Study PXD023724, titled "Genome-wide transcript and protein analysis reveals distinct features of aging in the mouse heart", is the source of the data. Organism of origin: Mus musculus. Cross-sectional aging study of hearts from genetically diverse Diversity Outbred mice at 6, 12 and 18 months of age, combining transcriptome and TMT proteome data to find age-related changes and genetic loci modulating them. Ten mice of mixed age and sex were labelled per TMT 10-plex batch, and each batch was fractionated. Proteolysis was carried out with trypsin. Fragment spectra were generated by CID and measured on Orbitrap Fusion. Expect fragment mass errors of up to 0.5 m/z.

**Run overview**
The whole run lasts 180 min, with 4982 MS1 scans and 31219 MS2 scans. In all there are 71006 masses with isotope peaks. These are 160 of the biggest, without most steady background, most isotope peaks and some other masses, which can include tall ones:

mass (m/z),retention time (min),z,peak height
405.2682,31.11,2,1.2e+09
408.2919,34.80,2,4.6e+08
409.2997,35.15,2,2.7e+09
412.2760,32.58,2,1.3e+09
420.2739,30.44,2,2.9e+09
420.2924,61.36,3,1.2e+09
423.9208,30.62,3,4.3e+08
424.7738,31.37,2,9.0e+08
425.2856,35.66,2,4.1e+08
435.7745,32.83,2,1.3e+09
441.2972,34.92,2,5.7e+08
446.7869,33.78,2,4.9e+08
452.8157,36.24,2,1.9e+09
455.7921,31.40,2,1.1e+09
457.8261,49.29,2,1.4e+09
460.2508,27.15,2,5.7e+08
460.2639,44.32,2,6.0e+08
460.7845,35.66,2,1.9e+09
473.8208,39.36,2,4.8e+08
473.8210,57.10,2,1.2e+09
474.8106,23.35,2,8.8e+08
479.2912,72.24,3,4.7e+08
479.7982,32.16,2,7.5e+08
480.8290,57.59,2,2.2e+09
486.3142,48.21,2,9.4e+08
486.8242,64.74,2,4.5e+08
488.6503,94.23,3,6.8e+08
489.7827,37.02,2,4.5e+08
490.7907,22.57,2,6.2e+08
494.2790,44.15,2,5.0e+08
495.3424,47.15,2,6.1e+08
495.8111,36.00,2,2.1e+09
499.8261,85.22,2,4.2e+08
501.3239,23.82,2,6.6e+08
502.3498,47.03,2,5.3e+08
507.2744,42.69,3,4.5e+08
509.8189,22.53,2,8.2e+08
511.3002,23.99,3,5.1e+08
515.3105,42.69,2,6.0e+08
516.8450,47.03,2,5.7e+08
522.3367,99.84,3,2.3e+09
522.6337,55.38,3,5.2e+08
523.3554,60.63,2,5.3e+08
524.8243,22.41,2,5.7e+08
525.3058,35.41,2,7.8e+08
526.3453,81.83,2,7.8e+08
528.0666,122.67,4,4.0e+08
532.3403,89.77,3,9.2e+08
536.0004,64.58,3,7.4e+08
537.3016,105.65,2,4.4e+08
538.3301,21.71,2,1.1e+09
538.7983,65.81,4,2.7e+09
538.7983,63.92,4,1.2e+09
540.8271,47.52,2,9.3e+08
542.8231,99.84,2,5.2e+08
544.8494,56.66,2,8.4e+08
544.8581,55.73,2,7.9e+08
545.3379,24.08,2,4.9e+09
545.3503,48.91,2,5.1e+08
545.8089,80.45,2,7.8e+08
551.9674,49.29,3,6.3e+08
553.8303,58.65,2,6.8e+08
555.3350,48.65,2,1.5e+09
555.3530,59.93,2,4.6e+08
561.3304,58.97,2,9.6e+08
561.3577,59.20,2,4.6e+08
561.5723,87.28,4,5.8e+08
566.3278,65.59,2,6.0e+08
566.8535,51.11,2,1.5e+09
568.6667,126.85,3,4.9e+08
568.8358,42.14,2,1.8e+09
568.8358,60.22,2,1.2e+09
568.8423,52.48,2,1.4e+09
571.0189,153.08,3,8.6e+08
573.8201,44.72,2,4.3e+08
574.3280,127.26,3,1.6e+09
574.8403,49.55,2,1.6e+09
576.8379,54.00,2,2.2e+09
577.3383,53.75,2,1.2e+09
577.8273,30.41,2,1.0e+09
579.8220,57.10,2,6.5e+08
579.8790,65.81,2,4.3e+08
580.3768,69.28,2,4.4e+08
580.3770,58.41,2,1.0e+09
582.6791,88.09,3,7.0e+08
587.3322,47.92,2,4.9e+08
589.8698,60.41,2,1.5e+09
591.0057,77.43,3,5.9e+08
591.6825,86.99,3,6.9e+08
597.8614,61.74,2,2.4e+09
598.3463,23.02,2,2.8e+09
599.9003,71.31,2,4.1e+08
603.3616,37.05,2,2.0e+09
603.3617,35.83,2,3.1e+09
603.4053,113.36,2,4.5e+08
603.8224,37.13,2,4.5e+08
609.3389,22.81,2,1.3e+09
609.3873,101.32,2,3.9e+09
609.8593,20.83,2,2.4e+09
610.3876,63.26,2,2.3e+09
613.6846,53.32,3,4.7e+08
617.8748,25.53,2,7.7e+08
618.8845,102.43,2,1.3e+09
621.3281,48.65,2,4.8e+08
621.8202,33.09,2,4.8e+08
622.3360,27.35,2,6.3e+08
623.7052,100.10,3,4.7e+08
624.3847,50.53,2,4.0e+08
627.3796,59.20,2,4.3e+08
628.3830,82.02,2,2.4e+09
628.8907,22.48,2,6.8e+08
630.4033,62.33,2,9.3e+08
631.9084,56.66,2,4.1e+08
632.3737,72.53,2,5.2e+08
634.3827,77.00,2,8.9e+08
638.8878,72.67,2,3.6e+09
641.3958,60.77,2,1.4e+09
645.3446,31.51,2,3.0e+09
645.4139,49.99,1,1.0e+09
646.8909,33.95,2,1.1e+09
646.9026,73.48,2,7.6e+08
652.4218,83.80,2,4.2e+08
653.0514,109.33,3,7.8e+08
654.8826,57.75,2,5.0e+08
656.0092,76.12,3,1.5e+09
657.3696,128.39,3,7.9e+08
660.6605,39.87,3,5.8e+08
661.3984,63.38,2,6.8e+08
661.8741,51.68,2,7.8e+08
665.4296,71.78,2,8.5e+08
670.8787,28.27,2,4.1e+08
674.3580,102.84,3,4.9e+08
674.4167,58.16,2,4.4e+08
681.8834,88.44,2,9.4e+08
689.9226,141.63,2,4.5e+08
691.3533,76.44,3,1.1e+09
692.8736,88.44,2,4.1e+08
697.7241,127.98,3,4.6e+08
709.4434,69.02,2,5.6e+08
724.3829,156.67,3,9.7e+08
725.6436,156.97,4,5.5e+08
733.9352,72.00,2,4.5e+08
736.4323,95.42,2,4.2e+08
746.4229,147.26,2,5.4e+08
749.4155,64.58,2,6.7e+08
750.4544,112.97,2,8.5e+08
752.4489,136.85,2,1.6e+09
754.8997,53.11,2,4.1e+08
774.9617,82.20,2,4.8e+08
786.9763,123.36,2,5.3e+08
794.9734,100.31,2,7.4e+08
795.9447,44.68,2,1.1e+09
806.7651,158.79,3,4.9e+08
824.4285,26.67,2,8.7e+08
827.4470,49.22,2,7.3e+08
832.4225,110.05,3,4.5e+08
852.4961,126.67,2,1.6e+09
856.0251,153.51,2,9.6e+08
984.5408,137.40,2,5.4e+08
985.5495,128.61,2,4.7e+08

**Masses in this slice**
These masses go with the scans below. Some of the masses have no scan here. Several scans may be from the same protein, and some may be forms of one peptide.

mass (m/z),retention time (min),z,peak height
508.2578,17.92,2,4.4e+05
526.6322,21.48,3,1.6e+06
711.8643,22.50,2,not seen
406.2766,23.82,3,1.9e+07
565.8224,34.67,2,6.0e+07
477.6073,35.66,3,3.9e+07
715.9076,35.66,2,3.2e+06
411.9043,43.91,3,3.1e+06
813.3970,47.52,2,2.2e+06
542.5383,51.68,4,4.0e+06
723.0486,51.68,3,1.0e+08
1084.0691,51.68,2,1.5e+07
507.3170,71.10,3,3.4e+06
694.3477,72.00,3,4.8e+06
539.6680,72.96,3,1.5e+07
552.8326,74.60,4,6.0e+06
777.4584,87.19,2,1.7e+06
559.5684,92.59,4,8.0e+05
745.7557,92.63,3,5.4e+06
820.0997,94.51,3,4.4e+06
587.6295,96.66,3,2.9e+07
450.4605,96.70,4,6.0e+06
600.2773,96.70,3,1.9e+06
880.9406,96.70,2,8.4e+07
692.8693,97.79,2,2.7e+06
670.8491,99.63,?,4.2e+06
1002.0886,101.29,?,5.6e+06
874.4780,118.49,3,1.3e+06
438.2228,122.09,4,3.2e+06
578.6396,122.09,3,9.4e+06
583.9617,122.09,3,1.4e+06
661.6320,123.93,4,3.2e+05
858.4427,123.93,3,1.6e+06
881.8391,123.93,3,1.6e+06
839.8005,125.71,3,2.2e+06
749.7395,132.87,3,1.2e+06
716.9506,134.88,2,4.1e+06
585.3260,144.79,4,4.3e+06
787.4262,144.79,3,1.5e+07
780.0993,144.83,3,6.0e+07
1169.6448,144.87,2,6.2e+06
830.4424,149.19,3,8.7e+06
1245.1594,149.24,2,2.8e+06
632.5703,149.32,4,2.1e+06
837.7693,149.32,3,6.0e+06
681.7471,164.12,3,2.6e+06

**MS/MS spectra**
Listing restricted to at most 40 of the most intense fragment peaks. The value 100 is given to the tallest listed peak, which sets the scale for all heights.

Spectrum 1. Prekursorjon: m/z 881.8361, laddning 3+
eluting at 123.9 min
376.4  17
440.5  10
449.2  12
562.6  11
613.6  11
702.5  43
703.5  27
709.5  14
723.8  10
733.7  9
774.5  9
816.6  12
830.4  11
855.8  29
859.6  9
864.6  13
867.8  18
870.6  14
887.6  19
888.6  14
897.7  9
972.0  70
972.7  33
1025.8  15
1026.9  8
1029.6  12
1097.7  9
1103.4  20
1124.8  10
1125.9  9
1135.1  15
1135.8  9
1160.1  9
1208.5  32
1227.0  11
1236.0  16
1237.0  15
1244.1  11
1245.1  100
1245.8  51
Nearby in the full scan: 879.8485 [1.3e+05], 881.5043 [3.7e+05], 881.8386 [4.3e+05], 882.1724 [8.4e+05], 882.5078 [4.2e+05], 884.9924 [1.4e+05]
Fragment assignments:
y1+ +K(+229.16) 376.4
y2+ +K(+229.16) 733.7
y4+ +EY 1025.8
y5+ +V 1124.8
y6++ +T 613.6
y8++ +GY 723.8
y14++ 972.0
y15++ +D 1029.6
b2+ +(+229.16)-PL 440.5
b4+ +FD 702.5
b6+ +GG 816.6
b7+ +A 887.6
b9+ +PI 1097.7
a7+ 859.6
y4+ isotope 1026.9
Interpretation: (+229.16)-PLFDGGAPITGYTVEYK(+229.16)K(+229.16), 99%

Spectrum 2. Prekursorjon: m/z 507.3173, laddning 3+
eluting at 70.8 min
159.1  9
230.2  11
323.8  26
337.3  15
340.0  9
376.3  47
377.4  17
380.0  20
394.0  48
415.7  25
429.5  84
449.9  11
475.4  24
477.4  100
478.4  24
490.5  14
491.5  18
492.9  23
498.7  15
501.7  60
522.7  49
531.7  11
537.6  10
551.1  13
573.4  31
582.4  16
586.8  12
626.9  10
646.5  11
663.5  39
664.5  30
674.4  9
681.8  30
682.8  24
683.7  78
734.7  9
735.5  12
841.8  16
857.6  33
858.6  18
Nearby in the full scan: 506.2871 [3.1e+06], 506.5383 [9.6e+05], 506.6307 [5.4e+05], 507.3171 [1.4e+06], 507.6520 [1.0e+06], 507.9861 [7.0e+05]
Fragment assignments:
y1+ +K(+229.16) 376.3
y2+ +T 477.4
y3+ +W 663.5
y4+ +A 734.7
b4++ 337.3
b5++ +L 394.0
b6+ +A 857.6
b6++ 429.5
b7++ +W 522.7
y3-NH3+ 646.5
p-H2O+++ 501.7
W immonium 159.1
y1+ isotope 377.4
y2+ isotope 478.4
b6+ isotope 858.6
Interpretation: (+229.16)-RSISLAWTK(+229.16), 99%

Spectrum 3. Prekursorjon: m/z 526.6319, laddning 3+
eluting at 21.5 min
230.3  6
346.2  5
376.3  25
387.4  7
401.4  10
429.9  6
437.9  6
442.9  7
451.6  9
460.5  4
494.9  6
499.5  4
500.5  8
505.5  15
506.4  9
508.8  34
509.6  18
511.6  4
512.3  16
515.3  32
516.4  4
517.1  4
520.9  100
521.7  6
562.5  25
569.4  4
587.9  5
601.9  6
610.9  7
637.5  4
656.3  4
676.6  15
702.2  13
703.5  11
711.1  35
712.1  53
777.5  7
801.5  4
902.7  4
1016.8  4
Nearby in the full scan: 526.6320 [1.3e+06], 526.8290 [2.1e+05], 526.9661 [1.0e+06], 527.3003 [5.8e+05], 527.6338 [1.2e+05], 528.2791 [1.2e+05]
Fragment assignments:
y1+ +K(+229.16) 376.3
y2+ +W 562.5
y3+ +N 676.6
y4+ +T 777.5
b2+ +(+229.16)-RE 515.3
b5+ +ASQ 801.5
b5++ 401.4
b6+ +T 902.7
b6++ 451.6
b7+ +N 1016.8
b7++ 508.8
b8++ +W 601.9
y8-H2O++ 587.9
b3-NH3+ 569.4
b6-H2O++ 442.9
p-H2O+++ 520.9
b2+ isotope 516.4
Interpretation: (+229.16)-REASQTNWK(+229.16), 99%

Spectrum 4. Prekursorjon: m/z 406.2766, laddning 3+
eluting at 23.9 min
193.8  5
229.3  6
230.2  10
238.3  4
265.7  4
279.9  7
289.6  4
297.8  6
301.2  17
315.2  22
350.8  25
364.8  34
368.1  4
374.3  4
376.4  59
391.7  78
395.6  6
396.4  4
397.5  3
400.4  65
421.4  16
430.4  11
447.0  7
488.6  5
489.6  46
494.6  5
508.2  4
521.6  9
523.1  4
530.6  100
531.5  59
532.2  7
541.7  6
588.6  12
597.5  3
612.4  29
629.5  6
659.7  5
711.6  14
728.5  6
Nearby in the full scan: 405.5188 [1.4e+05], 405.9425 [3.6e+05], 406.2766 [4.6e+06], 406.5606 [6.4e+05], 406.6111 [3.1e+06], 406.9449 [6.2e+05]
Fragment assignments:
y1+ +K(+229.16) 376.4
y2+ +I 489.6
y3+ +V 588.6
y4+ +A 659.7
b1++ +(+229.16)-R 193.8
b3++ +AT 279.9
b4+ +A 629.5
b4++ 315.2
b5+ +V 728.5
b5++ 364.8
b6++ +I 421.4
b5-NH3+ 711.6
a3+ 530.6
p-H2O+++ 400.4
Interpretation: (+229.16)-RATAVIK(+229.16), 99%

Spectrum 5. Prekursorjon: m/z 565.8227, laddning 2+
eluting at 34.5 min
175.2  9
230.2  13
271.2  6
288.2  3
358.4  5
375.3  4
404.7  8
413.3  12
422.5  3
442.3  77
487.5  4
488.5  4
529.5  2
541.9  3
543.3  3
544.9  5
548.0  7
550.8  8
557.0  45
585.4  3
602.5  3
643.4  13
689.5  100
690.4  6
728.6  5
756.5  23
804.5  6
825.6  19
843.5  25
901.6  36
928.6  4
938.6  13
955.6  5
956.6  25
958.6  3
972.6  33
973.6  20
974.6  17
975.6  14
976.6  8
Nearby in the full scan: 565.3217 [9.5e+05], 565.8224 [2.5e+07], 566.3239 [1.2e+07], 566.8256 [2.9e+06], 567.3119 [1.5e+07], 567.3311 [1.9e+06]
Fragment assignments:
y1+ +R 175.2
y2+ +I 288.2
y3+ +S 375.3
y5+ +NL 602.5
y6+ +S 689.5
y7+ +D 804.5
b2+ +(+229.16)-PD 442.3
b3+ +S 529.5
b4+ +N 643.4
b5+ +L 756.5
b6+ +S 843.5
b7+ +I 956.6
y2-NH3+ 271.2
y3-NH3+ 358.4
y5-NH3+ 585.4
b6-H2O+ 825.6
b7-H2O+ 938.6
a5+ 728.6
a7+ 928.6
p-H2O++ 557.0
y6+ isotope 690.4
Interpretation: (+229.16)-PDSNLSIR, 99%

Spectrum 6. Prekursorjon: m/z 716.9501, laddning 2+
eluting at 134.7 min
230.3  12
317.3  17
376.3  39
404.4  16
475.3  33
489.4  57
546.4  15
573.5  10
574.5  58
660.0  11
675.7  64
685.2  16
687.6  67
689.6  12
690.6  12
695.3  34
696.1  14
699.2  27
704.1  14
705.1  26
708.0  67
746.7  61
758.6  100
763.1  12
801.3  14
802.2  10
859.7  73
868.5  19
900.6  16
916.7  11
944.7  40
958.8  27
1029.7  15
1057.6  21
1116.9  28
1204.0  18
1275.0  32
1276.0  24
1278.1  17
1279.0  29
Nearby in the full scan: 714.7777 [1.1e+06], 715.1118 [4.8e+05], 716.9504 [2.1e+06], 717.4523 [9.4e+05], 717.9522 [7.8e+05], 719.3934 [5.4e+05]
Fragment assignments:
y2+ +LK(+229.16) 489.4
y3+ +W 675.7
y4+ +A 746.7
y5+ +L 859.7
y6+ +V 958.8
y7+ +A 1029.7
y8+ +S 1116.9
b1+ +(+229.16)-S 317.3
b2+ +S 404.4
b3+ +A 475.3
b4+ +V 574.5
b5+ +L 687.6
b6+ +A 758.6
b7+ +W 944.7
b8+ +L 1057.6
a7+ 916.7
y1+ or a2+ 376.3
p-H2O++ 708.0
Interpretation: (+229.16)-SSAVLAWLK(+229.16), 99%

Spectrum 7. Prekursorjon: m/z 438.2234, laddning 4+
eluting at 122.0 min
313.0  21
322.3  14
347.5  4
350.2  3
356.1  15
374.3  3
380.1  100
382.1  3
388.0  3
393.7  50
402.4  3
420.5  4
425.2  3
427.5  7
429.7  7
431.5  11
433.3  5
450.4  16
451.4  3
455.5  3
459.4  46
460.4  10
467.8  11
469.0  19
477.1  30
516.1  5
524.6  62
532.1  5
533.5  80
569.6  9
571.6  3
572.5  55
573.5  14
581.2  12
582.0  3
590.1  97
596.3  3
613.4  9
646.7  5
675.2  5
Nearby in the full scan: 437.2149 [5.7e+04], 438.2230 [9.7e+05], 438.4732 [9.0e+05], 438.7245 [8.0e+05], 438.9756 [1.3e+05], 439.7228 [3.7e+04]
Fragment assignments:
y2+ +FR 322.3
y3+ +Q 450.4
y4+ +Y 613.4
y8++ 533.5
y9++ +I 590.1
b2+ +(+229.16)-AT 402.4
b3+ +G 459.4
b4+ +L 572.5
b9++ 569.6
y3-NH3+ 433.3
a3+ 431.5
y3+ isotope 451.4
b3+ isotope 460.4
b4+ isotope 573.5
Interpretation: (+229.16)-ATGLIEGLDYQFR, carrying a calcium ion in place of two protons (+37.947 Da) at an undetermined site, 90%

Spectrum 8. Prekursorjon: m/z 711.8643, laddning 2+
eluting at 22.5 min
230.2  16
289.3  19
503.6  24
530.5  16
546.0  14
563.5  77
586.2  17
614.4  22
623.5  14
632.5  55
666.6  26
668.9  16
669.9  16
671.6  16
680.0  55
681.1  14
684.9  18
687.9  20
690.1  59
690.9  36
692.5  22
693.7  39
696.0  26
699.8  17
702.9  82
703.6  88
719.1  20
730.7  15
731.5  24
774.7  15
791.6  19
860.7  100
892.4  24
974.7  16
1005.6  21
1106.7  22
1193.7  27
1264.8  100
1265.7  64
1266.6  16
Fragment assignments:
y2+ +NR 289.3
y4+ +NC(+57.02) 563.5
y5+ +E 692.5
y6+ +V 791.6
y7+ +T 892.4
y8+ +L 1005.6
y9+ +T 1106.7
b4+ 632.5
b5+ +V 731.5
b6+ +E 860.7
b7+ +N 974.7
b4-H2O+ 614.4
a3+ or y8++ 503.6
p-H2O++ 702.9
Interpretation: (+229.16)-STLTVENC(+57.02)NR, 99%

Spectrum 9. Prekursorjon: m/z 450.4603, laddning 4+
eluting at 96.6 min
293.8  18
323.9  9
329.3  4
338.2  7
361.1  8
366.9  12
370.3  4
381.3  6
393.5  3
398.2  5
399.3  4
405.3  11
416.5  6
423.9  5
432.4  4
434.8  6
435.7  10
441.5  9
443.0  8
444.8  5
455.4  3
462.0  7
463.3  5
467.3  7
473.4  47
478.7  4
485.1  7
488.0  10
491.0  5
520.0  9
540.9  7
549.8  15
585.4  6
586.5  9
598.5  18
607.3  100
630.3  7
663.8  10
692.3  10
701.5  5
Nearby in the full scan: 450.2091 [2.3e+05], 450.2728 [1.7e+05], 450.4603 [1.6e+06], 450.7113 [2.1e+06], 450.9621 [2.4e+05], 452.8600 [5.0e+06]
Fragment assignments:
y2+ +YR 338.2
y3+ +E 467.3
y4+ +Y 630.3
y8++ 549.8
y9++ +D 607.3
y10++ +L 663.8
y11++ +G 692.3
b1+ +(+229.16)-V 329.3
b2+ +S 416.5
b3+ +G 473.4
b4+ +L 586.5
b4++ 293.8
b5+ +D 701.5
b6++ +E(+37.95) 434.8
b8++ +GL 520.0
b9++ +M 585.4
y9-H2O++ 598.5
b3-H2O+ 455.4
Interpretation: (+229.16)-VSGLDEGLMYEYR with a calcium ion in place of two protons (+37.947 Da); the site is not settled, 90%

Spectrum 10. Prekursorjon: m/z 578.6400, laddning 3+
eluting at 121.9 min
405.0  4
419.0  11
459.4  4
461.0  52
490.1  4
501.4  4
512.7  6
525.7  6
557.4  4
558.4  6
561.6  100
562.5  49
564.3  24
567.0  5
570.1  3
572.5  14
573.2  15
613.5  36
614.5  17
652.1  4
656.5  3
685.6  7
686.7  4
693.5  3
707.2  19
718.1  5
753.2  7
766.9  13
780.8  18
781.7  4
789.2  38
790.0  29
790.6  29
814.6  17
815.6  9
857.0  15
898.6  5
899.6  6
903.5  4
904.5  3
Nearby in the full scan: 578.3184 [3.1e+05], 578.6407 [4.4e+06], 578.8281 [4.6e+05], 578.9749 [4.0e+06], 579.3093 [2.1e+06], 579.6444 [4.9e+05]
Fragment assignments:
y4+ 613.5
y7++ +GLD(+21.98) 461.0
y8++ +E 525.7
b3+ +(+229.16)-ATG 459.4
b4+ +L 572.5
b5+ +I 685.6
b6+ +E 814.6
b9++ +GLD(+21.98) 561.6
b11++ +YQ 707.2
b12++ +F 780.8
y4+ isotope 614.5
b5+ isotope 686.7
b6+ isotope 815.6
Interpretation: (+229.16)-ATGLIEGLDYQFR plus a sodium ion in place of a proton (+21.982 Da), site not determined, 30%

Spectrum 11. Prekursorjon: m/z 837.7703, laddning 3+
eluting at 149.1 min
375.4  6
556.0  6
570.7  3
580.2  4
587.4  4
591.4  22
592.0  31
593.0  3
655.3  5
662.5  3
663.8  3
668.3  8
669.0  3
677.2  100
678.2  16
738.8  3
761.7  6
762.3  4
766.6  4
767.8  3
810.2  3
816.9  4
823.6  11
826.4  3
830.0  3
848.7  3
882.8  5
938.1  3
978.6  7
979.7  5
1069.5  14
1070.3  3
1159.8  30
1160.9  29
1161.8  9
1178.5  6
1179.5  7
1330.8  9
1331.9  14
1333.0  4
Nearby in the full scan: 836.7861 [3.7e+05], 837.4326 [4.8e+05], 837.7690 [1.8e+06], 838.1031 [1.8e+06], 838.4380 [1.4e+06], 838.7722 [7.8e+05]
Fragment assignments: -
Interpretation: not identified

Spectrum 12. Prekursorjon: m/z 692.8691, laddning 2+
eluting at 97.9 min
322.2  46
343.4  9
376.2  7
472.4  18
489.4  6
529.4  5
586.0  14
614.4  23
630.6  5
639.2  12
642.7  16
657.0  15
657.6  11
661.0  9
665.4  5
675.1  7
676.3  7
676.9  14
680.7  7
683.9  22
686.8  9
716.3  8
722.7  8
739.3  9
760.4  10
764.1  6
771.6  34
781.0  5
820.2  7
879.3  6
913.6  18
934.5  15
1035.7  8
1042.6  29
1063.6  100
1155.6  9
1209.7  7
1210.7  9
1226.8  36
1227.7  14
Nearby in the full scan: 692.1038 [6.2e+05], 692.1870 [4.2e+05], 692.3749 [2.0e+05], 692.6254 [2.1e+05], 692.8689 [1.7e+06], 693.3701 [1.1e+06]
Fragment assignments:
y2+ +FR 322.2
y4+ +YE 614.4
y7+ +GLE 913.6
y8+ +E 1042.6
b1+ +(+229.16)-I 343.4
b2+ +E 472.4
b3+ +G 529.4
b5+ +LE 771.6
b6+ +Y 934.5
b7+ +E 1063.6
b8+ +F 1210.7
a7+ 1035.7
p-H2O++ 683.9
Interpretation: (+229.16)-IEGLEYEFR, 99%

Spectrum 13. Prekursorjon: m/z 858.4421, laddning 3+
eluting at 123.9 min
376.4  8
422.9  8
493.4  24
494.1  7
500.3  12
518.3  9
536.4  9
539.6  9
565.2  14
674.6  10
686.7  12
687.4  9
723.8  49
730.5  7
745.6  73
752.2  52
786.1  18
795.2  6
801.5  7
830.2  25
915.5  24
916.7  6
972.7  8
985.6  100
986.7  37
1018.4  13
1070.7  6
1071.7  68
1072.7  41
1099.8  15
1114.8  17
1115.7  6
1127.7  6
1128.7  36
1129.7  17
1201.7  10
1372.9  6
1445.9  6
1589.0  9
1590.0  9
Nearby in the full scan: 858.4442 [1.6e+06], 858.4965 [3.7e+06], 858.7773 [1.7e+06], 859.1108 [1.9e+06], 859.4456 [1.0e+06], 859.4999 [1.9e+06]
Fragment assignments:
y1+ +K(+229.16) 376.4
y2+ +Y 539.6
y3+ +F 686.7
y6+ +PSD 985.6
y6++ 493.4
y7+ +E 1114.8
y8+ +S 1201.7
y10+ +PF 1445.9
y10++ 723.8
y11++ +G 752.2
y13++ +GV 830.2
b6++ 422.9
b7+ +A 915.5
b8+ +G 972.7
b9+ +V 1071.7
b9++ 536.4
b10+ +G 1128.7
b10++ 565.2
b12+ +PF 1372.9
b13++ +S 730.5
b14+ +E 1589.0
b14++ 795.2
b18++ 1018.4
b19++ +Y 1099.8
b14-H2O++ 786.1
a5+ 745.6
b7+ isotope 916.7
y6+ isotope 986.7
b9+ isotope 1072.7
y7+ isotope 1115.7
b10+ isotope 1129.7
b14+ isotope 1590.0
Interpretation: (+229.16)-VC(+57.02)AVNAAGVGPFSEPSDFYK(+229.16), 99%

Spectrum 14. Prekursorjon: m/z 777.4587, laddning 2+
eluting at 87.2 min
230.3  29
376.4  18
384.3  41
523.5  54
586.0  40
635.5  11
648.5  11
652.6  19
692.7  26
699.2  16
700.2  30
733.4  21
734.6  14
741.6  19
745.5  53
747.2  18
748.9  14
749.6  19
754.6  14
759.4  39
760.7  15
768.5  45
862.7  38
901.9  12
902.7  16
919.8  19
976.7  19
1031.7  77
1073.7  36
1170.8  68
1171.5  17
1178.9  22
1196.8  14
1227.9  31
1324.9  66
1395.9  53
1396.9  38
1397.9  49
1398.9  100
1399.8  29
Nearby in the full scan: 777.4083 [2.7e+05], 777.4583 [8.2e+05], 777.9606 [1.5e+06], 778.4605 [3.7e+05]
Fragment assignments:
y1+ +K(+229.16) 376.4
y2+ +F 523.5
y3+ +E 652.6
y5+ +PI 862.7
y6+ +G 919.8
y7+ +G 976.7
y8+ +P 1073.7
y9+ +P 1170.8
y9++ 586.0
y10+ +G 1227.9
b2+ +(+229.16)-PG 384.3
b5+ +PPG 635.5
b6+ +G 692.7
b8+ +PI 902.7
b9+ +E 1031.7
b10+ +F 1178.9
p-H2O++ 768.5
Interpretation: (+229.16)-PGPPGGPIEFK(+229.16), 99%

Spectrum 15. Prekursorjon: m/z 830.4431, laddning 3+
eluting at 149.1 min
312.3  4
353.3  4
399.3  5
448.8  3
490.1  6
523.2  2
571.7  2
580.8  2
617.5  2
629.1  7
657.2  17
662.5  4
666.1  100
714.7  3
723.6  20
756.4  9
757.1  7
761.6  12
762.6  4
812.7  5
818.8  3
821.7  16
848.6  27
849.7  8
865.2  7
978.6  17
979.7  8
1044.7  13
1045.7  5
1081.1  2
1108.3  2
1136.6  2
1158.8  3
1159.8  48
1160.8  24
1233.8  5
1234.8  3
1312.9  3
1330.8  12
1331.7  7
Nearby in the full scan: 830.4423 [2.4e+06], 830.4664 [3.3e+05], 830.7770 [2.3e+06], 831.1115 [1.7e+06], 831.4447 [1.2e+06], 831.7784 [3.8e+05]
Fragment assignments:
y8+ 978.6
y10+ +GT 1136.6
y11+ +P 1233.8
y11++ 617.5
y12+ +P 1330.8
y12++ 666.1
y13++ +D 723.6
y15++ +PV 821.7
y16++ +S 865.2
b4+ 662.5
b5+ +V 761.6
b6+ +S 848.6
b8+ +PV 1044.7
b9+ +D 1159.8
b10++ +P 629.1
b13++ +PGT 756.4
y12-H2O++ 657.2
y15-H2O++ 812.7
b5+ isotope 762.6
b6+ isotope 849.7
y8+ isotope 979.7
b8+ isotope 1045.7
b9+ isotope 1160.8
y11+ isotope 1234.8
y12+ isotope 1331.7
Interpretation: (+229.16)-FTLAVSPVDPPGTPDYIDVTR, 90%

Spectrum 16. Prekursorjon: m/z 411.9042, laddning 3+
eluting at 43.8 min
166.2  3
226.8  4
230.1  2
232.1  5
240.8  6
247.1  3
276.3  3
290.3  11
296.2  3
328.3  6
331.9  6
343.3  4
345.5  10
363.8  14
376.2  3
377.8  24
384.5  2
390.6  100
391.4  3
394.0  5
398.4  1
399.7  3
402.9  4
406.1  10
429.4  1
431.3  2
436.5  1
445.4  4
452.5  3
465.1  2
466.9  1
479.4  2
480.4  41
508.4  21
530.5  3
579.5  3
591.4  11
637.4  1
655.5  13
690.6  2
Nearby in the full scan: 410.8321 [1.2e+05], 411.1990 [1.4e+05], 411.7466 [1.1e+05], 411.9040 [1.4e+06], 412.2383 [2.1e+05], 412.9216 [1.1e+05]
Fragment assignments:
y2+ +GR 232.1
y3+ +I 345.5
y4+ +Y 508.4
y5+ +M(+15.99) 655.5
y6++ +V 377.8
b1+ +(+229.16)-L 343.3
b2+ +H 480.4
b3+ +V 579.5
b3++ 290.3
b4++ +M(+15.99) 363.8
b5++ +Y 445.4
b7++ +IG 530.5
a2+ 452.5
p-H2O+++ 406.1
Interpretation: (+229.16)-LHVM(+15.99)YIGR, 99%

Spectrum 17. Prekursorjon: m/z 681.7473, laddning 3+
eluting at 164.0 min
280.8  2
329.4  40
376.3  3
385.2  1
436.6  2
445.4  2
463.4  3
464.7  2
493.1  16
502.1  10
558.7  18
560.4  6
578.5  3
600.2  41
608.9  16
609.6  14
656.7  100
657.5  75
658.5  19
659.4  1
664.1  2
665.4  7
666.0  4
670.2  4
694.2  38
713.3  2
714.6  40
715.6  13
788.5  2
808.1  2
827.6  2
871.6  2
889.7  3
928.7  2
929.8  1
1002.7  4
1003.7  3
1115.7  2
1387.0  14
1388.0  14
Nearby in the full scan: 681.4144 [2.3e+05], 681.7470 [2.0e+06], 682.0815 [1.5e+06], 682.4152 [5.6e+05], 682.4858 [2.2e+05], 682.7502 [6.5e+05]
Fragment assignments:
y1+ +K(+229.16) 376.3
y2+ +S 463.4
y3++ +P 280.8
y4+ +P 657.5
y4++ 329.4
y5+ +G 714.6
y6+ +L 827.6
y7+ +T 928.7
b3+ +(+229.16)-NSF 578.5
b6+ +PIT 889.7
b7+ +I 1002.7
b7++ 502.1
b8+ +I 1115.7
b8++ 558.7
b9++ +T 608.9
b11+ +LG 1387.0
b11++ 694.2
b7-H2O++ 493.1
b9-H2O++ 600.2
b10-H2O++ 656.7
y5+ isotope 715.6
y7+ isotope 929.8
b7+ isotope 1003.7
b11+ isotope 1388.0
Interpretation: (+229.16)-NSFPITIITLGPPSK(+229.16), 99%

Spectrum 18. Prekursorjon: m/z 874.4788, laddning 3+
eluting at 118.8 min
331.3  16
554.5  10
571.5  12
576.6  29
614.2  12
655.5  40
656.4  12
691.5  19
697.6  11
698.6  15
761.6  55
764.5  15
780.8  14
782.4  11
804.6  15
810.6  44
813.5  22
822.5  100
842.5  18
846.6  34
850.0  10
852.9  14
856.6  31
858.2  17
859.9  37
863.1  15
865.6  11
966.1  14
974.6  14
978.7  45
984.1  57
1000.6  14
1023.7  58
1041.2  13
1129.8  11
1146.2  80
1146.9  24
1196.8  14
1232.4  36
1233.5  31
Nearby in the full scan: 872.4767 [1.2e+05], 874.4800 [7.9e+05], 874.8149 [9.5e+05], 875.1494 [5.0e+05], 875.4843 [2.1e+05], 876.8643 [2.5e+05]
Fragment assignments: -
Interpretation: no peptide assigned

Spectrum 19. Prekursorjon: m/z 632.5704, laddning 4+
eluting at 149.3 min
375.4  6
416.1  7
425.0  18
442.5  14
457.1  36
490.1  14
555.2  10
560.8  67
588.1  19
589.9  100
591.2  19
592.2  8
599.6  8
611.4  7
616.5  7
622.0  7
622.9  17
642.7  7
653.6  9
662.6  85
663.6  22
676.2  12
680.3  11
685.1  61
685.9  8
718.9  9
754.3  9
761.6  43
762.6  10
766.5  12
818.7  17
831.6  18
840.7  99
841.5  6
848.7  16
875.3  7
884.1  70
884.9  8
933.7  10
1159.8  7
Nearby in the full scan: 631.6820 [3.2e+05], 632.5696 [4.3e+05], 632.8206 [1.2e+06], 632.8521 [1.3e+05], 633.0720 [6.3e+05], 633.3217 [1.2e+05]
Fragment assignments:
y3+ +VTR 375.4
y4+ +D 490.1
y6+ +YI 766.5
y10++ 588.1
y12++ +PP 685.1
y15++ +PVD 840.7
y16++ +S 884.1
y17++ +V 933.7
b3+ +(+229.16)-FTL 591.2
b4+ +A 662.6
b5+ +V 761.6
b6+ +S 848.7
b6++ 425.0
b9+ +PVD 1159.8
y16-H2O++ 875.3
y15-H2O++ or b6-NH3+ 831.6
b3+ isotope 592.2
b4+ isotope 663.6
b5+ isotope 762.6
Interpretation: (+229.16)-FTLAVSPVDPPGTPDYIDVTR, carrying a calcium ion in place of two protons (+37.947 Da) at an undetermined site, 40%

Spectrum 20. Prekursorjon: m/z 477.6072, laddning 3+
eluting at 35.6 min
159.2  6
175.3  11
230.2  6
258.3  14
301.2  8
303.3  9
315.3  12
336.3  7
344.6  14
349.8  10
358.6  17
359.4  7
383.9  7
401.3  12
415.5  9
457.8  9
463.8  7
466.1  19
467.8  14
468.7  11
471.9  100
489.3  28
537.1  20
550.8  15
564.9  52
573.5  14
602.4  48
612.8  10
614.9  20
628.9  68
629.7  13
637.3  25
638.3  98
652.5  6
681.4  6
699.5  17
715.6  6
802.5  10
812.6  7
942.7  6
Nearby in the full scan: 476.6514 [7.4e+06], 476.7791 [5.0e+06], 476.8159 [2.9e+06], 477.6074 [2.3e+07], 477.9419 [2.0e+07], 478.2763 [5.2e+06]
Fragment assignments:
y1+ +R 175.3
y2+ +Q 303.3
y3+ +W 489.3
y4+ +L 602.4
y5+ +I 715.6
y6+ +S 802.5
y8++ +RN 537.1
b2++ +(+229.16)-ER 258.3
b3++ +N 315.3
b5++ +SI 415.5
b6+ +L 942.7
b7++ +W 564.9
b8++ +Q 628.9
b5-NH3+ 812.6
b4-H2O++ or y5-NH3++ 349.8
W immonium 159.2
Interpretation: (+229.16)-ERNSILWQR, 99%

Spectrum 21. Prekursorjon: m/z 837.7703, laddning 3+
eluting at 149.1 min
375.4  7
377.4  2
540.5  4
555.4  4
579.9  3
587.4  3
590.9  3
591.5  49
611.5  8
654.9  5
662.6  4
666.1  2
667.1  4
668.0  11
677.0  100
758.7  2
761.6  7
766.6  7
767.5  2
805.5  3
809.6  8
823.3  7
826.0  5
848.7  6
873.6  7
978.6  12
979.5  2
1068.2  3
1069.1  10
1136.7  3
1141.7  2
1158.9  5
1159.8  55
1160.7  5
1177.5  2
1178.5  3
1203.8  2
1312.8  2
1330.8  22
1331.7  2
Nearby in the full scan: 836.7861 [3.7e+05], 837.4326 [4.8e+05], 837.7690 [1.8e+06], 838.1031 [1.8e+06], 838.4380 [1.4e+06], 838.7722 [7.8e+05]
Compared with scan 15, this peptide measures about 21.98 Da heavier. Shared peaks include that scan's b4+, b5+, b6+, y8+, y10+, y12+ and y12++.
Fragment assignments:
y3+ +VTR 375.4
y6+ +YID 766.6
y8+ +PD 978.6
y9++ +T 540.5
y10+ +G 1136.7
y12+ +PP 1330.8
y12++ 666.1
y20++ 1068.2
b1+ +(+229.16)-F 377.4
b3+ +TL 591.5
b4+ +A 662.6
b5+ +V 761.6
b6+ +S 848.7
b15++ 873.6
b18++ +YID 1069.1
y12-H2O+ 1312.8
y8+ isotope 979.5
y12+ isotope 1331.7
Interpretation: (+229.16)-FTLAVSPVDPPGTPDYIDVTR + a sodium ion in place of a proton (+21.982 Da) (site open), 90%

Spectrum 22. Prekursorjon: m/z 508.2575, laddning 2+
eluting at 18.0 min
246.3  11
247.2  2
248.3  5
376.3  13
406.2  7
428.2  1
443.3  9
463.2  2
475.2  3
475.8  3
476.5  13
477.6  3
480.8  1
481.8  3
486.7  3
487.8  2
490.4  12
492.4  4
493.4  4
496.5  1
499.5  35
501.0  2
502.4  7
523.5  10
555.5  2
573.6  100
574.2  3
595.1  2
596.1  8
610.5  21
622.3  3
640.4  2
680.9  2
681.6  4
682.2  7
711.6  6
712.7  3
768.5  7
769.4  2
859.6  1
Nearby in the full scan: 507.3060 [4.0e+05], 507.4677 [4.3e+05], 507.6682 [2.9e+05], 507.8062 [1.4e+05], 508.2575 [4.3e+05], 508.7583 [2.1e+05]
Fragment assignments:
y1+ +K(+229.16) 376.3
y2+ +F 523.5
y3+ +S 610.5
y4+ +T 711.6
y5+ +G 768.5
b2+ +C(+57.02)S 248.3
b4+ +GT 406.2
b6+ +SF 640.4
b5-H2O+ 475.2
b6-H2O+ 622.3
p-H2O++ 499.5
y4+ isotope 712.7
y5+ isotope 769.4
Interpretation: C(+57.02)SGTSFK(+229.16), 99%

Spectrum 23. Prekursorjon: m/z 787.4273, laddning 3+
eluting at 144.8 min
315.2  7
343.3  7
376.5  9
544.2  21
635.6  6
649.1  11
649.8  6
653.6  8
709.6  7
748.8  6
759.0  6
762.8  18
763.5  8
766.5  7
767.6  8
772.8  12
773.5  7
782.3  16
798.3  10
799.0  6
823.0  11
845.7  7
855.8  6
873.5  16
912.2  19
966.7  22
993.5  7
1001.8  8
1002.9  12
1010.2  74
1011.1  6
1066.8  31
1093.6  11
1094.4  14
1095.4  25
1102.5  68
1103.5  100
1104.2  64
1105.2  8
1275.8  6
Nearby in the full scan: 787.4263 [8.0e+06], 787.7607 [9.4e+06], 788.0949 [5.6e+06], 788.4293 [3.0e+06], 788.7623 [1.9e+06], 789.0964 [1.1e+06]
Fragment assignments:
y1+ +K(+229.16) 376.5
y3+ +NY 653.6
y4+ +L 766.5
b1+ +(+229.16)-L 343.3
b9++ 649.1
b11++ +VQ 762.8
b12++ +A 798.3
a1+ 315.2
Interpretation: (+229.16)-LSWTQVSNEVQALNYK(+229.16) with a sodium ion in place of a proton (+21.982 Da) (unlocalised), 40%

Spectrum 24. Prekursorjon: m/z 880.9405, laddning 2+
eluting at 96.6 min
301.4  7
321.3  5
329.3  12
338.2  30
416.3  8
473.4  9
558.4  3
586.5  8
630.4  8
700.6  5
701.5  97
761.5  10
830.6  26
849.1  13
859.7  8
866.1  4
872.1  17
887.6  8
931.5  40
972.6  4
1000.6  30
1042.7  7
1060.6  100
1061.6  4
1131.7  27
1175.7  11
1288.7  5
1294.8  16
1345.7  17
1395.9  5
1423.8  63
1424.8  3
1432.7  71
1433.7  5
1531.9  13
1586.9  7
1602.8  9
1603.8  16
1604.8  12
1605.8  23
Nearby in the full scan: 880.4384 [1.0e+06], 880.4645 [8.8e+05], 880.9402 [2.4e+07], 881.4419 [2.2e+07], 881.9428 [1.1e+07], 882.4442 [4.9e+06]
Relative to scan 9, the neutral mass is about 37.95 Da lighter. Shared peaks include scan 9's b1+, b2+, b3+, b4+, b5+, y2+ and y4+.
Fragment assignments:
y2+ +YR 338.2
y4+ +YE 630.4
y5+ +M 761.5
y7+ +GL 931.5
y8+ +E 1060.6
y9+ +D 1175.7
y10+ +L 1288.7
y11+ +G 1345.7
y12+ +S 1432.7
b1+ +(+229.16)-V 329.3
b2+ +S 416.3
b3+ +G 473.4
b4+ +L 586.5
b5+ +D 701.5
b6+ +E 830.6
b7+ +G 887.6
b8+ +L 1000.6
b9+ +M 1131.7
b10+ +Y 1294.8
b11+ +E 1423.8
b12+ +Y 1586.9
y2-NH3+ 321.3
y8-H2O+ 1042.7
a1+ 301.4
a4+ 558.4
a8+ 972.6
a11+ 1395.9
p-H2O++ 872.1
y8+ isotope 1061.6
b11+ isotope 1424.8
y12+ isotope 1433.7
Interpretation: (+229.16)-VSGLDEGLMYEYR, 99%

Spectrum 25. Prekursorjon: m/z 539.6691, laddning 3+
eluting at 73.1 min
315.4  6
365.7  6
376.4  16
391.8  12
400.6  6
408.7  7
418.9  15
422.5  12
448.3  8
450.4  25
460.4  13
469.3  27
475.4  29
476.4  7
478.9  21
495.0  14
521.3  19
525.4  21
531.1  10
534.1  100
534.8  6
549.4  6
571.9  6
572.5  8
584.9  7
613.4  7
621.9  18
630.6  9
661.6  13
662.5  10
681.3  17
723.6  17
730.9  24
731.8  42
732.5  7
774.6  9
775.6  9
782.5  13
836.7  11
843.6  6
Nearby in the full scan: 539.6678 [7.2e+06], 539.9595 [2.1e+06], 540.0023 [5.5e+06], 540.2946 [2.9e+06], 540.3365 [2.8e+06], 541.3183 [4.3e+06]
Fragment assignments:
y1+ +K(+229.16) 376.4
y2+ +V 475.4
y3+ +W 661.6
y4+ +L 774.6
y6++ +TI 495.0
b3++ +(+229.16)-ERN 315.4
b4++ +T 365.7
b5+ +I 843.6
b5++ 422.5
b6++ +L 478.9
b7++ +W 571.9
p-H2O+++ 534.1
y2+ isotope 476.4
Interpretation: (+229.16)-ERNTILWVK(+229.16), 98%

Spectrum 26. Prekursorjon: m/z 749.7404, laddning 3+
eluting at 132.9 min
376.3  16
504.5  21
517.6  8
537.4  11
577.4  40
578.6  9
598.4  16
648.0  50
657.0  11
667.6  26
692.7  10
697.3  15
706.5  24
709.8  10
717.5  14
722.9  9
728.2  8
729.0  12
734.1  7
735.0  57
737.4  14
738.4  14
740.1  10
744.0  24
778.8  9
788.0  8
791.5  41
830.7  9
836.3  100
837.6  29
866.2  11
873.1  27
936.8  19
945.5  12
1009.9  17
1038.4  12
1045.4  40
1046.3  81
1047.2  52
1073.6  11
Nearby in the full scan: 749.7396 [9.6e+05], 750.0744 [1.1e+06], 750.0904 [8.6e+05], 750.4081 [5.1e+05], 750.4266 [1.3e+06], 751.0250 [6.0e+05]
Fragment assignments:
y1+ +K(+229.16) 376.3
y4+ +GGS 577.4
y8+ 1073.6
y8++ 537.4
y11++ +WSA 709.8
y14++ +SLI 866.2
b5+ 717.5
b6+ +I 830.7
b13++ 836.3
b16++ +GGS 936.8
p-H2O+++ 744.0
y4+ isotope 578.6
Interpretation: (+229.16)-STVSLIWSAPVYDGGSK(+229.16) and a sodium ion in place of a proton (+21.982 Da), position not fixed by the fragments, 40%

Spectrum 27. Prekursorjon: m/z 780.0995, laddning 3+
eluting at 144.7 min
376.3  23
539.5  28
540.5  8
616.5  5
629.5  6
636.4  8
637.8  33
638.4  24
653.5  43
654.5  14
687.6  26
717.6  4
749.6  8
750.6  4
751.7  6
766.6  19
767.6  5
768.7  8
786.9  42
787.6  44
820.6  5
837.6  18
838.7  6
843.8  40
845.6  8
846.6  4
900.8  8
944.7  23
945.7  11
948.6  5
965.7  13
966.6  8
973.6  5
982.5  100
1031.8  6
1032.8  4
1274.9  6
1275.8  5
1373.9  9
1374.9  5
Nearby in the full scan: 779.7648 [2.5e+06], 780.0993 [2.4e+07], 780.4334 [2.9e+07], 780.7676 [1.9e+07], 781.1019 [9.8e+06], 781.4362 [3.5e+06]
Fragment assignments:
y1+ +K(+229.16) 376.3
y2+ +Y 539.5
y3+ +N 653.5
y4+ +L 766.6
y5+ +A 837.6
y6+ +Q 965.7
b3+ +(+229.16)-LSW 616.5
b4+ +T 717.6
b5+ +Q 845.6
b6+ +V 944.7
b7+ +S 1031.8
b9+ +NE 1274.9
b9++ 637.8
b10+ +V 1373.9
b10++ 687.6
b11++ +Q 751.7
b12++ +A 786.9
b13++ +L 843.8
b14++ +N 900.8
b15++ +Y 982.5
y3-NH3+ 636.4
y4-NH3+ 749.6
y5-NH3+ 820.6
y6-NH3+ 948.6
y2+ isotope 540.5
y4-NH3+ isotope 750.6
y4+ isotope 767.6
y5+ isotope 838.7
b5+ isotope 846.6
b6+ isotope 945.7
y6+ isotope 966.6
b7+ isotope 1032.8
b9+ isotope 1275.8
b10+ isotope 1374.9
Interpretation: (+229.16)-LSWTQVSNEVQALNYK(+229.16), 99%

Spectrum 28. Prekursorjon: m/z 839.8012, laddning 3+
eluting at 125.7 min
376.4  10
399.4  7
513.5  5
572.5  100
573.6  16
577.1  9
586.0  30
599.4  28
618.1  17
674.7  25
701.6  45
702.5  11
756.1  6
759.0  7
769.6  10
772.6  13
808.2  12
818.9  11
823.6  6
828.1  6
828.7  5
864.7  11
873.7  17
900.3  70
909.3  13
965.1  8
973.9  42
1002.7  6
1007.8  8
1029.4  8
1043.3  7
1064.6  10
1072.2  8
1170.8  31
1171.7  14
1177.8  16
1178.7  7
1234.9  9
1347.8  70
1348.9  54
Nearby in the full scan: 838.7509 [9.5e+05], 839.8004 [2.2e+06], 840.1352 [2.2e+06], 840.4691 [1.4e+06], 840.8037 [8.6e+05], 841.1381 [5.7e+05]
Fragment assignments:
y1+ +K(+229.16) 376.4
y3+ +PV 572.5
y4+ +E 701.6
y5+ +A 772.6
y6+ +T 873.7
y7+ +E 1002.7
y9+ +PA 1170.8
y9++ 586.0
y13++ 756.1
b3+ +(+229.16)-VLA 513.5
b7+ 1007.8
b8+ +G 1064.6
b9+ +I 1177.8
b10+ +G 1234.9
b10++ 618.1
b11+ +L 1347.8
b11++ 674.7
b16++ 909.3
b17++ +E 973.9
y14-H2O++ 828.7
b15-H2O++ 864.7
b16-H2O++ 900.3
y3+ isotope 573.6
y4+ isotope 702.5
y9+ isotope 1171.7
b9+ isotope 1178.7
b11+ isotope 1348.9
Interpretation: (+229.16)-VLASN(+0.98)EYGIGLPAETAEPVK(+229.16), 90%

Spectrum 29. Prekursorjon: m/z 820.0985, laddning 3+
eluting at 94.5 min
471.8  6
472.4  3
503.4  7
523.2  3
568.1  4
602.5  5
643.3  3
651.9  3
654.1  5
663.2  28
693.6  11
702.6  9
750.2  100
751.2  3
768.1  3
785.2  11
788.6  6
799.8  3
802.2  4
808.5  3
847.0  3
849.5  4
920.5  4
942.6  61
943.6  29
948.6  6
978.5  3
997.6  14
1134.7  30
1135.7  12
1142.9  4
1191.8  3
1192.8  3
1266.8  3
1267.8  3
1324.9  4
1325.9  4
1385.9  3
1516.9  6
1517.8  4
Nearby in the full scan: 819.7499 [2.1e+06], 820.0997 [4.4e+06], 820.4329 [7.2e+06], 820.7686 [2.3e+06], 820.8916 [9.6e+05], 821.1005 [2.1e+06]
Fragment assignments:
y4+ 503.4
y5+ +V 602.5
y7+ +SV 788.6
y9+ +PG 942.6
y9++ 471.8
y13+ 1324.9
y13++ 663.2
b6+ 849.5
b7+ +V 948.6
b9+ +GE 1134.7
b11++ +PA 651.9
b12++ +T 702.6
b13+ +I 1516.9
b18++ 978.5
b21++ +AQE 1142.9
y13-H2O++ 654.1
b12-H2O+ 1385.9
b12-H2O++ 693.6
b13-H2O++ 750.2
y9+ isotope 943.6
b9+ isotope 1135.7
y13+ isotope 1325.9
b13+ isotope 1517.8
Interpretation: (+229.16)-AFNTEGVGEPATIPGSVVAQER, 90%

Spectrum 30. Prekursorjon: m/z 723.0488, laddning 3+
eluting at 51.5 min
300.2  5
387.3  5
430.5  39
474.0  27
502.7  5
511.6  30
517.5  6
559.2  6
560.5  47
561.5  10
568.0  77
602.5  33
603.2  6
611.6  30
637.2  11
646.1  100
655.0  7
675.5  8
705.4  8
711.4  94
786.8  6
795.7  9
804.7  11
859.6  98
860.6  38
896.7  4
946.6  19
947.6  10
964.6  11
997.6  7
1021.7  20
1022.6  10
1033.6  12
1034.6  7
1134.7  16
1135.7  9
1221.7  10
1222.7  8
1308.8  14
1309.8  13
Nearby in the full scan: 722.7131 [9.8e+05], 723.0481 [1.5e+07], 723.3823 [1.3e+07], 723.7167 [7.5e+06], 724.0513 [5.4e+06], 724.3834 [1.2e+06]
Fragment assignments:
y3+ +PSK(+229.16) 560.5
y4+ +D 675.5
y6+ +PS 859.6
y6++ 430.5
y7+ +S 946.6
y7++ 474.0
y8+ +S 1033.6
y8++ 517.5
y10++ +GL 602.5
b7+ 964.6
b8+ +G 1021.7
b8++ 511.6
b9+ +L 1134.7
b9++ 568.0
b10+ +S 1221.7
b10++ 611.6
b11+ +S 1308.8
b11++ 655.0
b14++ +PSD 804.7
b16++ +PS 896.7
b11-H2O++ 646.1
b14-H2O++ 795.7
y3+ isotope 561.5
y6+ isotope 860.6
b8+ isotope 1022.6
y8+ isotope 1034.6
b9+ isotope 1135.7
b10+ isotope 1222.7
b11+ isotope 1309.8
Interpretation: (+229.16)-VYAENSAGLSSPSDPSK(+229.16), 90%

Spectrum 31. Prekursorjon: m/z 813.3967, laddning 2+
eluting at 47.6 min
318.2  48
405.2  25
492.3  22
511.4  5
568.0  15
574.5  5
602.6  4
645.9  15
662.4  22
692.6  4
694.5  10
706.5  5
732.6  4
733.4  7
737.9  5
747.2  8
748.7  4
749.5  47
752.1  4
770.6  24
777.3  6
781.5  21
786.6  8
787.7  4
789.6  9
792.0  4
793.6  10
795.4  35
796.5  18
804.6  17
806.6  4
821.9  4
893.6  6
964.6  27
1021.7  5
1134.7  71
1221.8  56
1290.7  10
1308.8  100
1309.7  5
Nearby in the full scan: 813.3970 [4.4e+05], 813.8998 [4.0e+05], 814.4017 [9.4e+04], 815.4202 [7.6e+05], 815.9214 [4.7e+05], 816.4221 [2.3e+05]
Compared with scan 30, the neutral mass is about 541.35 Da lighter. Shared peaks include that scan's b7+, b8+, b10+ and b11+. Shifted by that mass: scan 30's y6+ to 318.2 (y3+ here), y7+ to 405.2 (y4+ here), y8+ to 492.3 (y5+ here).
Fragment assignments:
y3+ +PSD 318.2
y4+ +S 405.2
y5+ +S 492.3
y7+ +GL 662.4
y8+ +A 733.4
b4+ 692.6
b5+ +N 806.6
b6+ +S 893.6
b7+ +A 964.6
b8+ +G 1021.7
b10+ +LS 1221.8
b11+ +S 1308.8
b5-NH3+ 789.6
b11-H2O+ 1290.7
y12+ or b9+ 1134.7
p-H2O++ 804.6
b11+ isotope 1309.7
Interpretation: (+229.16)-VYAENSAGLSSPSD, 99%

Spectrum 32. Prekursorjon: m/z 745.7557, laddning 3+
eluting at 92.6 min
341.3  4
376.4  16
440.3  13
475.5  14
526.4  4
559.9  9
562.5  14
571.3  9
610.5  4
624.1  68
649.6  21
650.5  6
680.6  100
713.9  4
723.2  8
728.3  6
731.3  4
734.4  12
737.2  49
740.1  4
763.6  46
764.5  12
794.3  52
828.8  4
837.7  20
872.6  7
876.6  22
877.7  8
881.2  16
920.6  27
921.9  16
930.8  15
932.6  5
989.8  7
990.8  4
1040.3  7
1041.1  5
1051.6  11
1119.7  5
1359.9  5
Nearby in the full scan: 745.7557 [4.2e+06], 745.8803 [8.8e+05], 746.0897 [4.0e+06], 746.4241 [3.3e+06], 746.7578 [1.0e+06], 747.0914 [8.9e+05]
Fragment assignments:
y1+ +K(+229.16) 376.4
y2+ +V 475.5
y3+ +S 562.5
y4+ +S 649.6
y5+ +N 763.6
y6+ +I 876.6
y7+ +L 989.8
b7+ 932.6
b9++ +WQ 624.1
b10+ +L 1359.9
b10++ 680.6
b11++ +I 737.2
b12++ +N 794.3
b13++ +S 837.7
b14++ +S 881.2
b15++ +V 930.8
b13-H2O++ 828.8
b15-H2O++ 921.9
p-H2O+++ 740.1
y4+ isotope 650.5
y5+ isotope 764.5
y6+ isotope 877.7
y7+ isotope 990.8
Interpretation: (+229.16)-RESGTTAWQLINSSVK(+229.16), 99%

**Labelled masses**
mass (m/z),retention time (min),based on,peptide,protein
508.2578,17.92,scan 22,C(+57.02)SGTSFK(+229.16),Ttn
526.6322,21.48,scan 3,(+229.16)-REASQTNWK(+229.16),Ttn
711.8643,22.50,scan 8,(+229.16)-STLTVENC(+57.02)NR,Ttn
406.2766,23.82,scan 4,(+229.16)-RATAVIK(+229.16),Ttn
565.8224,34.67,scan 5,(+229.16)-PDSNLSIR,Ttn
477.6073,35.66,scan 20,(+229.16)-ERNSILWQR,Ttn
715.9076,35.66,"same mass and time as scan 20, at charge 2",(+229.16)-ERNSILWQR,Ttn
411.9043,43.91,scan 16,(+229.16)-LHVM(+15.99)YIGR,Ttn
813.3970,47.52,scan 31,(+229.16)-VYAENSAGLSSPSD,Ttn
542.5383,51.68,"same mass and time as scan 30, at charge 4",(+229.16)-VYAENSAGLSSPSDPSK(+229.16),Ttn
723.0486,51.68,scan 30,(+229.16)-VYAENSAGLSSPSDPSK(+229.16),Ttn
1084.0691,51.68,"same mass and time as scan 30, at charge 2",(+229.16)-VYAENSAGLSSPSDPSK(+229.16),Ttn
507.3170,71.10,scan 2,(+229.16)-RSISLAWTK(+229.16),Ttn
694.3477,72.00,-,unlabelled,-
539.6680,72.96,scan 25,(+229.16)-ERNTILWVK(+229.16),Ttn
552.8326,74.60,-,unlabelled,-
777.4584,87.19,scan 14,(+229.16)-PGPPGGPIEFK(+229.16),Ttn
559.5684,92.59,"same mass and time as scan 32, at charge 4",(+229.16)-RESGTTAWQLINSSVK(+229.16),Ttn
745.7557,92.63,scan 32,(+229.16)-RESGTTAWQLINSSVK(+229.16),Ttn
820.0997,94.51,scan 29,(+229.16)-AFNTEGVGEPATIPGSVVAQER,Ttn
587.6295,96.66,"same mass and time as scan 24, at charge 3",(+229.16)-VSGLDEGLMYEYR,Ttn
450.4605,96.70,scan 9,"(+229.16)-VSGLDEGLMYEYR, carrying a calcium ion in place of two protons (+37.947 Da) at an undetermined site",Ttn
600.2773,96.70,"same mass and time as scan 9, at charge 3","(+229.16)-VSGLDEGLMYEYR plus a calcium ion in place of two protons (+37.947 Da), site not determined",Ttn
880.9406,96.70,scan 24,(+229.16)-VSGLDEGLMYEYR,Ttn
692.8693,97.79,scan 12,(+229.16)-IEGLEYEFR,Ttn
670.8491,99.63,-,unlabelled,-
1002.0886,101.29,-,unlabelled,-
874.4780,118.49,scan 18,unlabelled,-
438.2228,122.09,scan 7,"(+229.16)-ATGLIEGLDYQFR plus a calcium ion in place of two protons (+37.947 Da), site not determined",Ttn
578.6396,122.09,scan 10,"(+229.16)-ATGLIEGLDYQFR and a sodium ion in place of a proton (+21.982 Da), position not fixed by the fragments (only a guess)","Ttn, if the peptide is right"
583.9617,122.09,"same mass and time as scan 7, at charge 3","(+229.16)-ATGLIEGLDYQFR, carrying a calcium ion in place of two protons (+37.947 Da) at an undetermined site",Ttn
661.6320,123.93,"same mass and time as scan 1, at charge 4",(+229.16)-PLFDGGAPITGYTVEYK(+229.16)K(+229.16),Ttn
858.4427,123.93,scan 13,(+229.16)-VC(+57.02)AVNAAGVGPFSEPSDFYK(+229.16),Ttn
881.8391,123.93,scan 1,(+229.16)-PLFDGGAPITGYTVEYK(+229.16)K(+229.16),Ttn
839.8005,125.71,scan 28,(+229.16)-VLASN(+0.98)EYGIGLPAETAEPVK(+229.16),Ttn
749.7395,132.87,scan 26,(+229.16)-STVSLIWSAPVYDGGSK(+229.16) with a sodium ion in place of a proton (+21.982 Da); the site is not settled (only a guess),"Ttn, if the peptide is right"
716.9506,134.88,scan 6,(+229.16)-SSAVLAWLK(+229.16),Ttn
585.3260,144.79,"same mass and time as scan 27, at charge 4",(+229.16)-LSWTQVSNEVQALNYK(+229.16),Ttn
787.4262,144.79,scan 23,(+229.16)-LSWTQVSNEVQALNYK(+229.16) with a sodium ion in place of a proton (+21.982 Da); the site is not settled (only a guess),"Ttn, if the peptide is right"
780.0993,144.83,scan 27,(+229.16)-LSWTQVSNEVQALNYK(+229.16),Ttn
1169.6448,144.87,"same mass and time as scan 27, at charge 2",(+229.16)-LSWTQVSNEVQALNYK(+229.16),Ttn
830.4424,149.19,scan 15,(+229.16)-FTLAVSPVDPPGTPDYIDVTR,Ttn
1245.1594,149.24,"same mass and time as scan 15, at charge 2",(+229.16)-FTLAVSPVDPPGTPDYIDVTR,Ttn
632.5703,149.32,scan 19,"(+229.16)-FTLAVSPVDPPGTPDYIDVTR, carrying a calcium ion in place of two protons (+37.947 Da) at an undetermined site (only a guess)","Ttn, if the peptide is right"
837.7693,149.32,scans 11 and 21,(+229.16)-FTLAVSPVDPPGTPDYIDVTR with a sodium ion in place of a proton (+21.982 Da); the site is not settled,Ttn
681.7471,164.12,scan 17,(+229.16)-NSFPITIITLGPPSK(+229.16),Ttn

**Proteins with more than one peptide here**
- Scans 1, 2, 3, 4, 5, 6, 7, 8, 9, 12, 13, 14, 15, 16, 17, 20, 21, 22, 24, 25, 27, 28, 29, 30, 31 and 32: 24 peptides of Titin (Ttn, A2ASS6). These scans cover residues 26636-26651, 26869-26890, 27061-27080, 27437-27449, 27896-27913, 28755-28765, 28929-28948, 29208-29214, 29434-29448, 29486-29494, 29586-29594, 29607-29657, 30183-30190, 30200-30209, 30349-30357, 30570-30585, 30670-30678, 30891-30897, 31145-31153, 32437-32444 and 32679-32687 of its 35213 residues. Scans 10, 19, 23 and 26 may belong here too.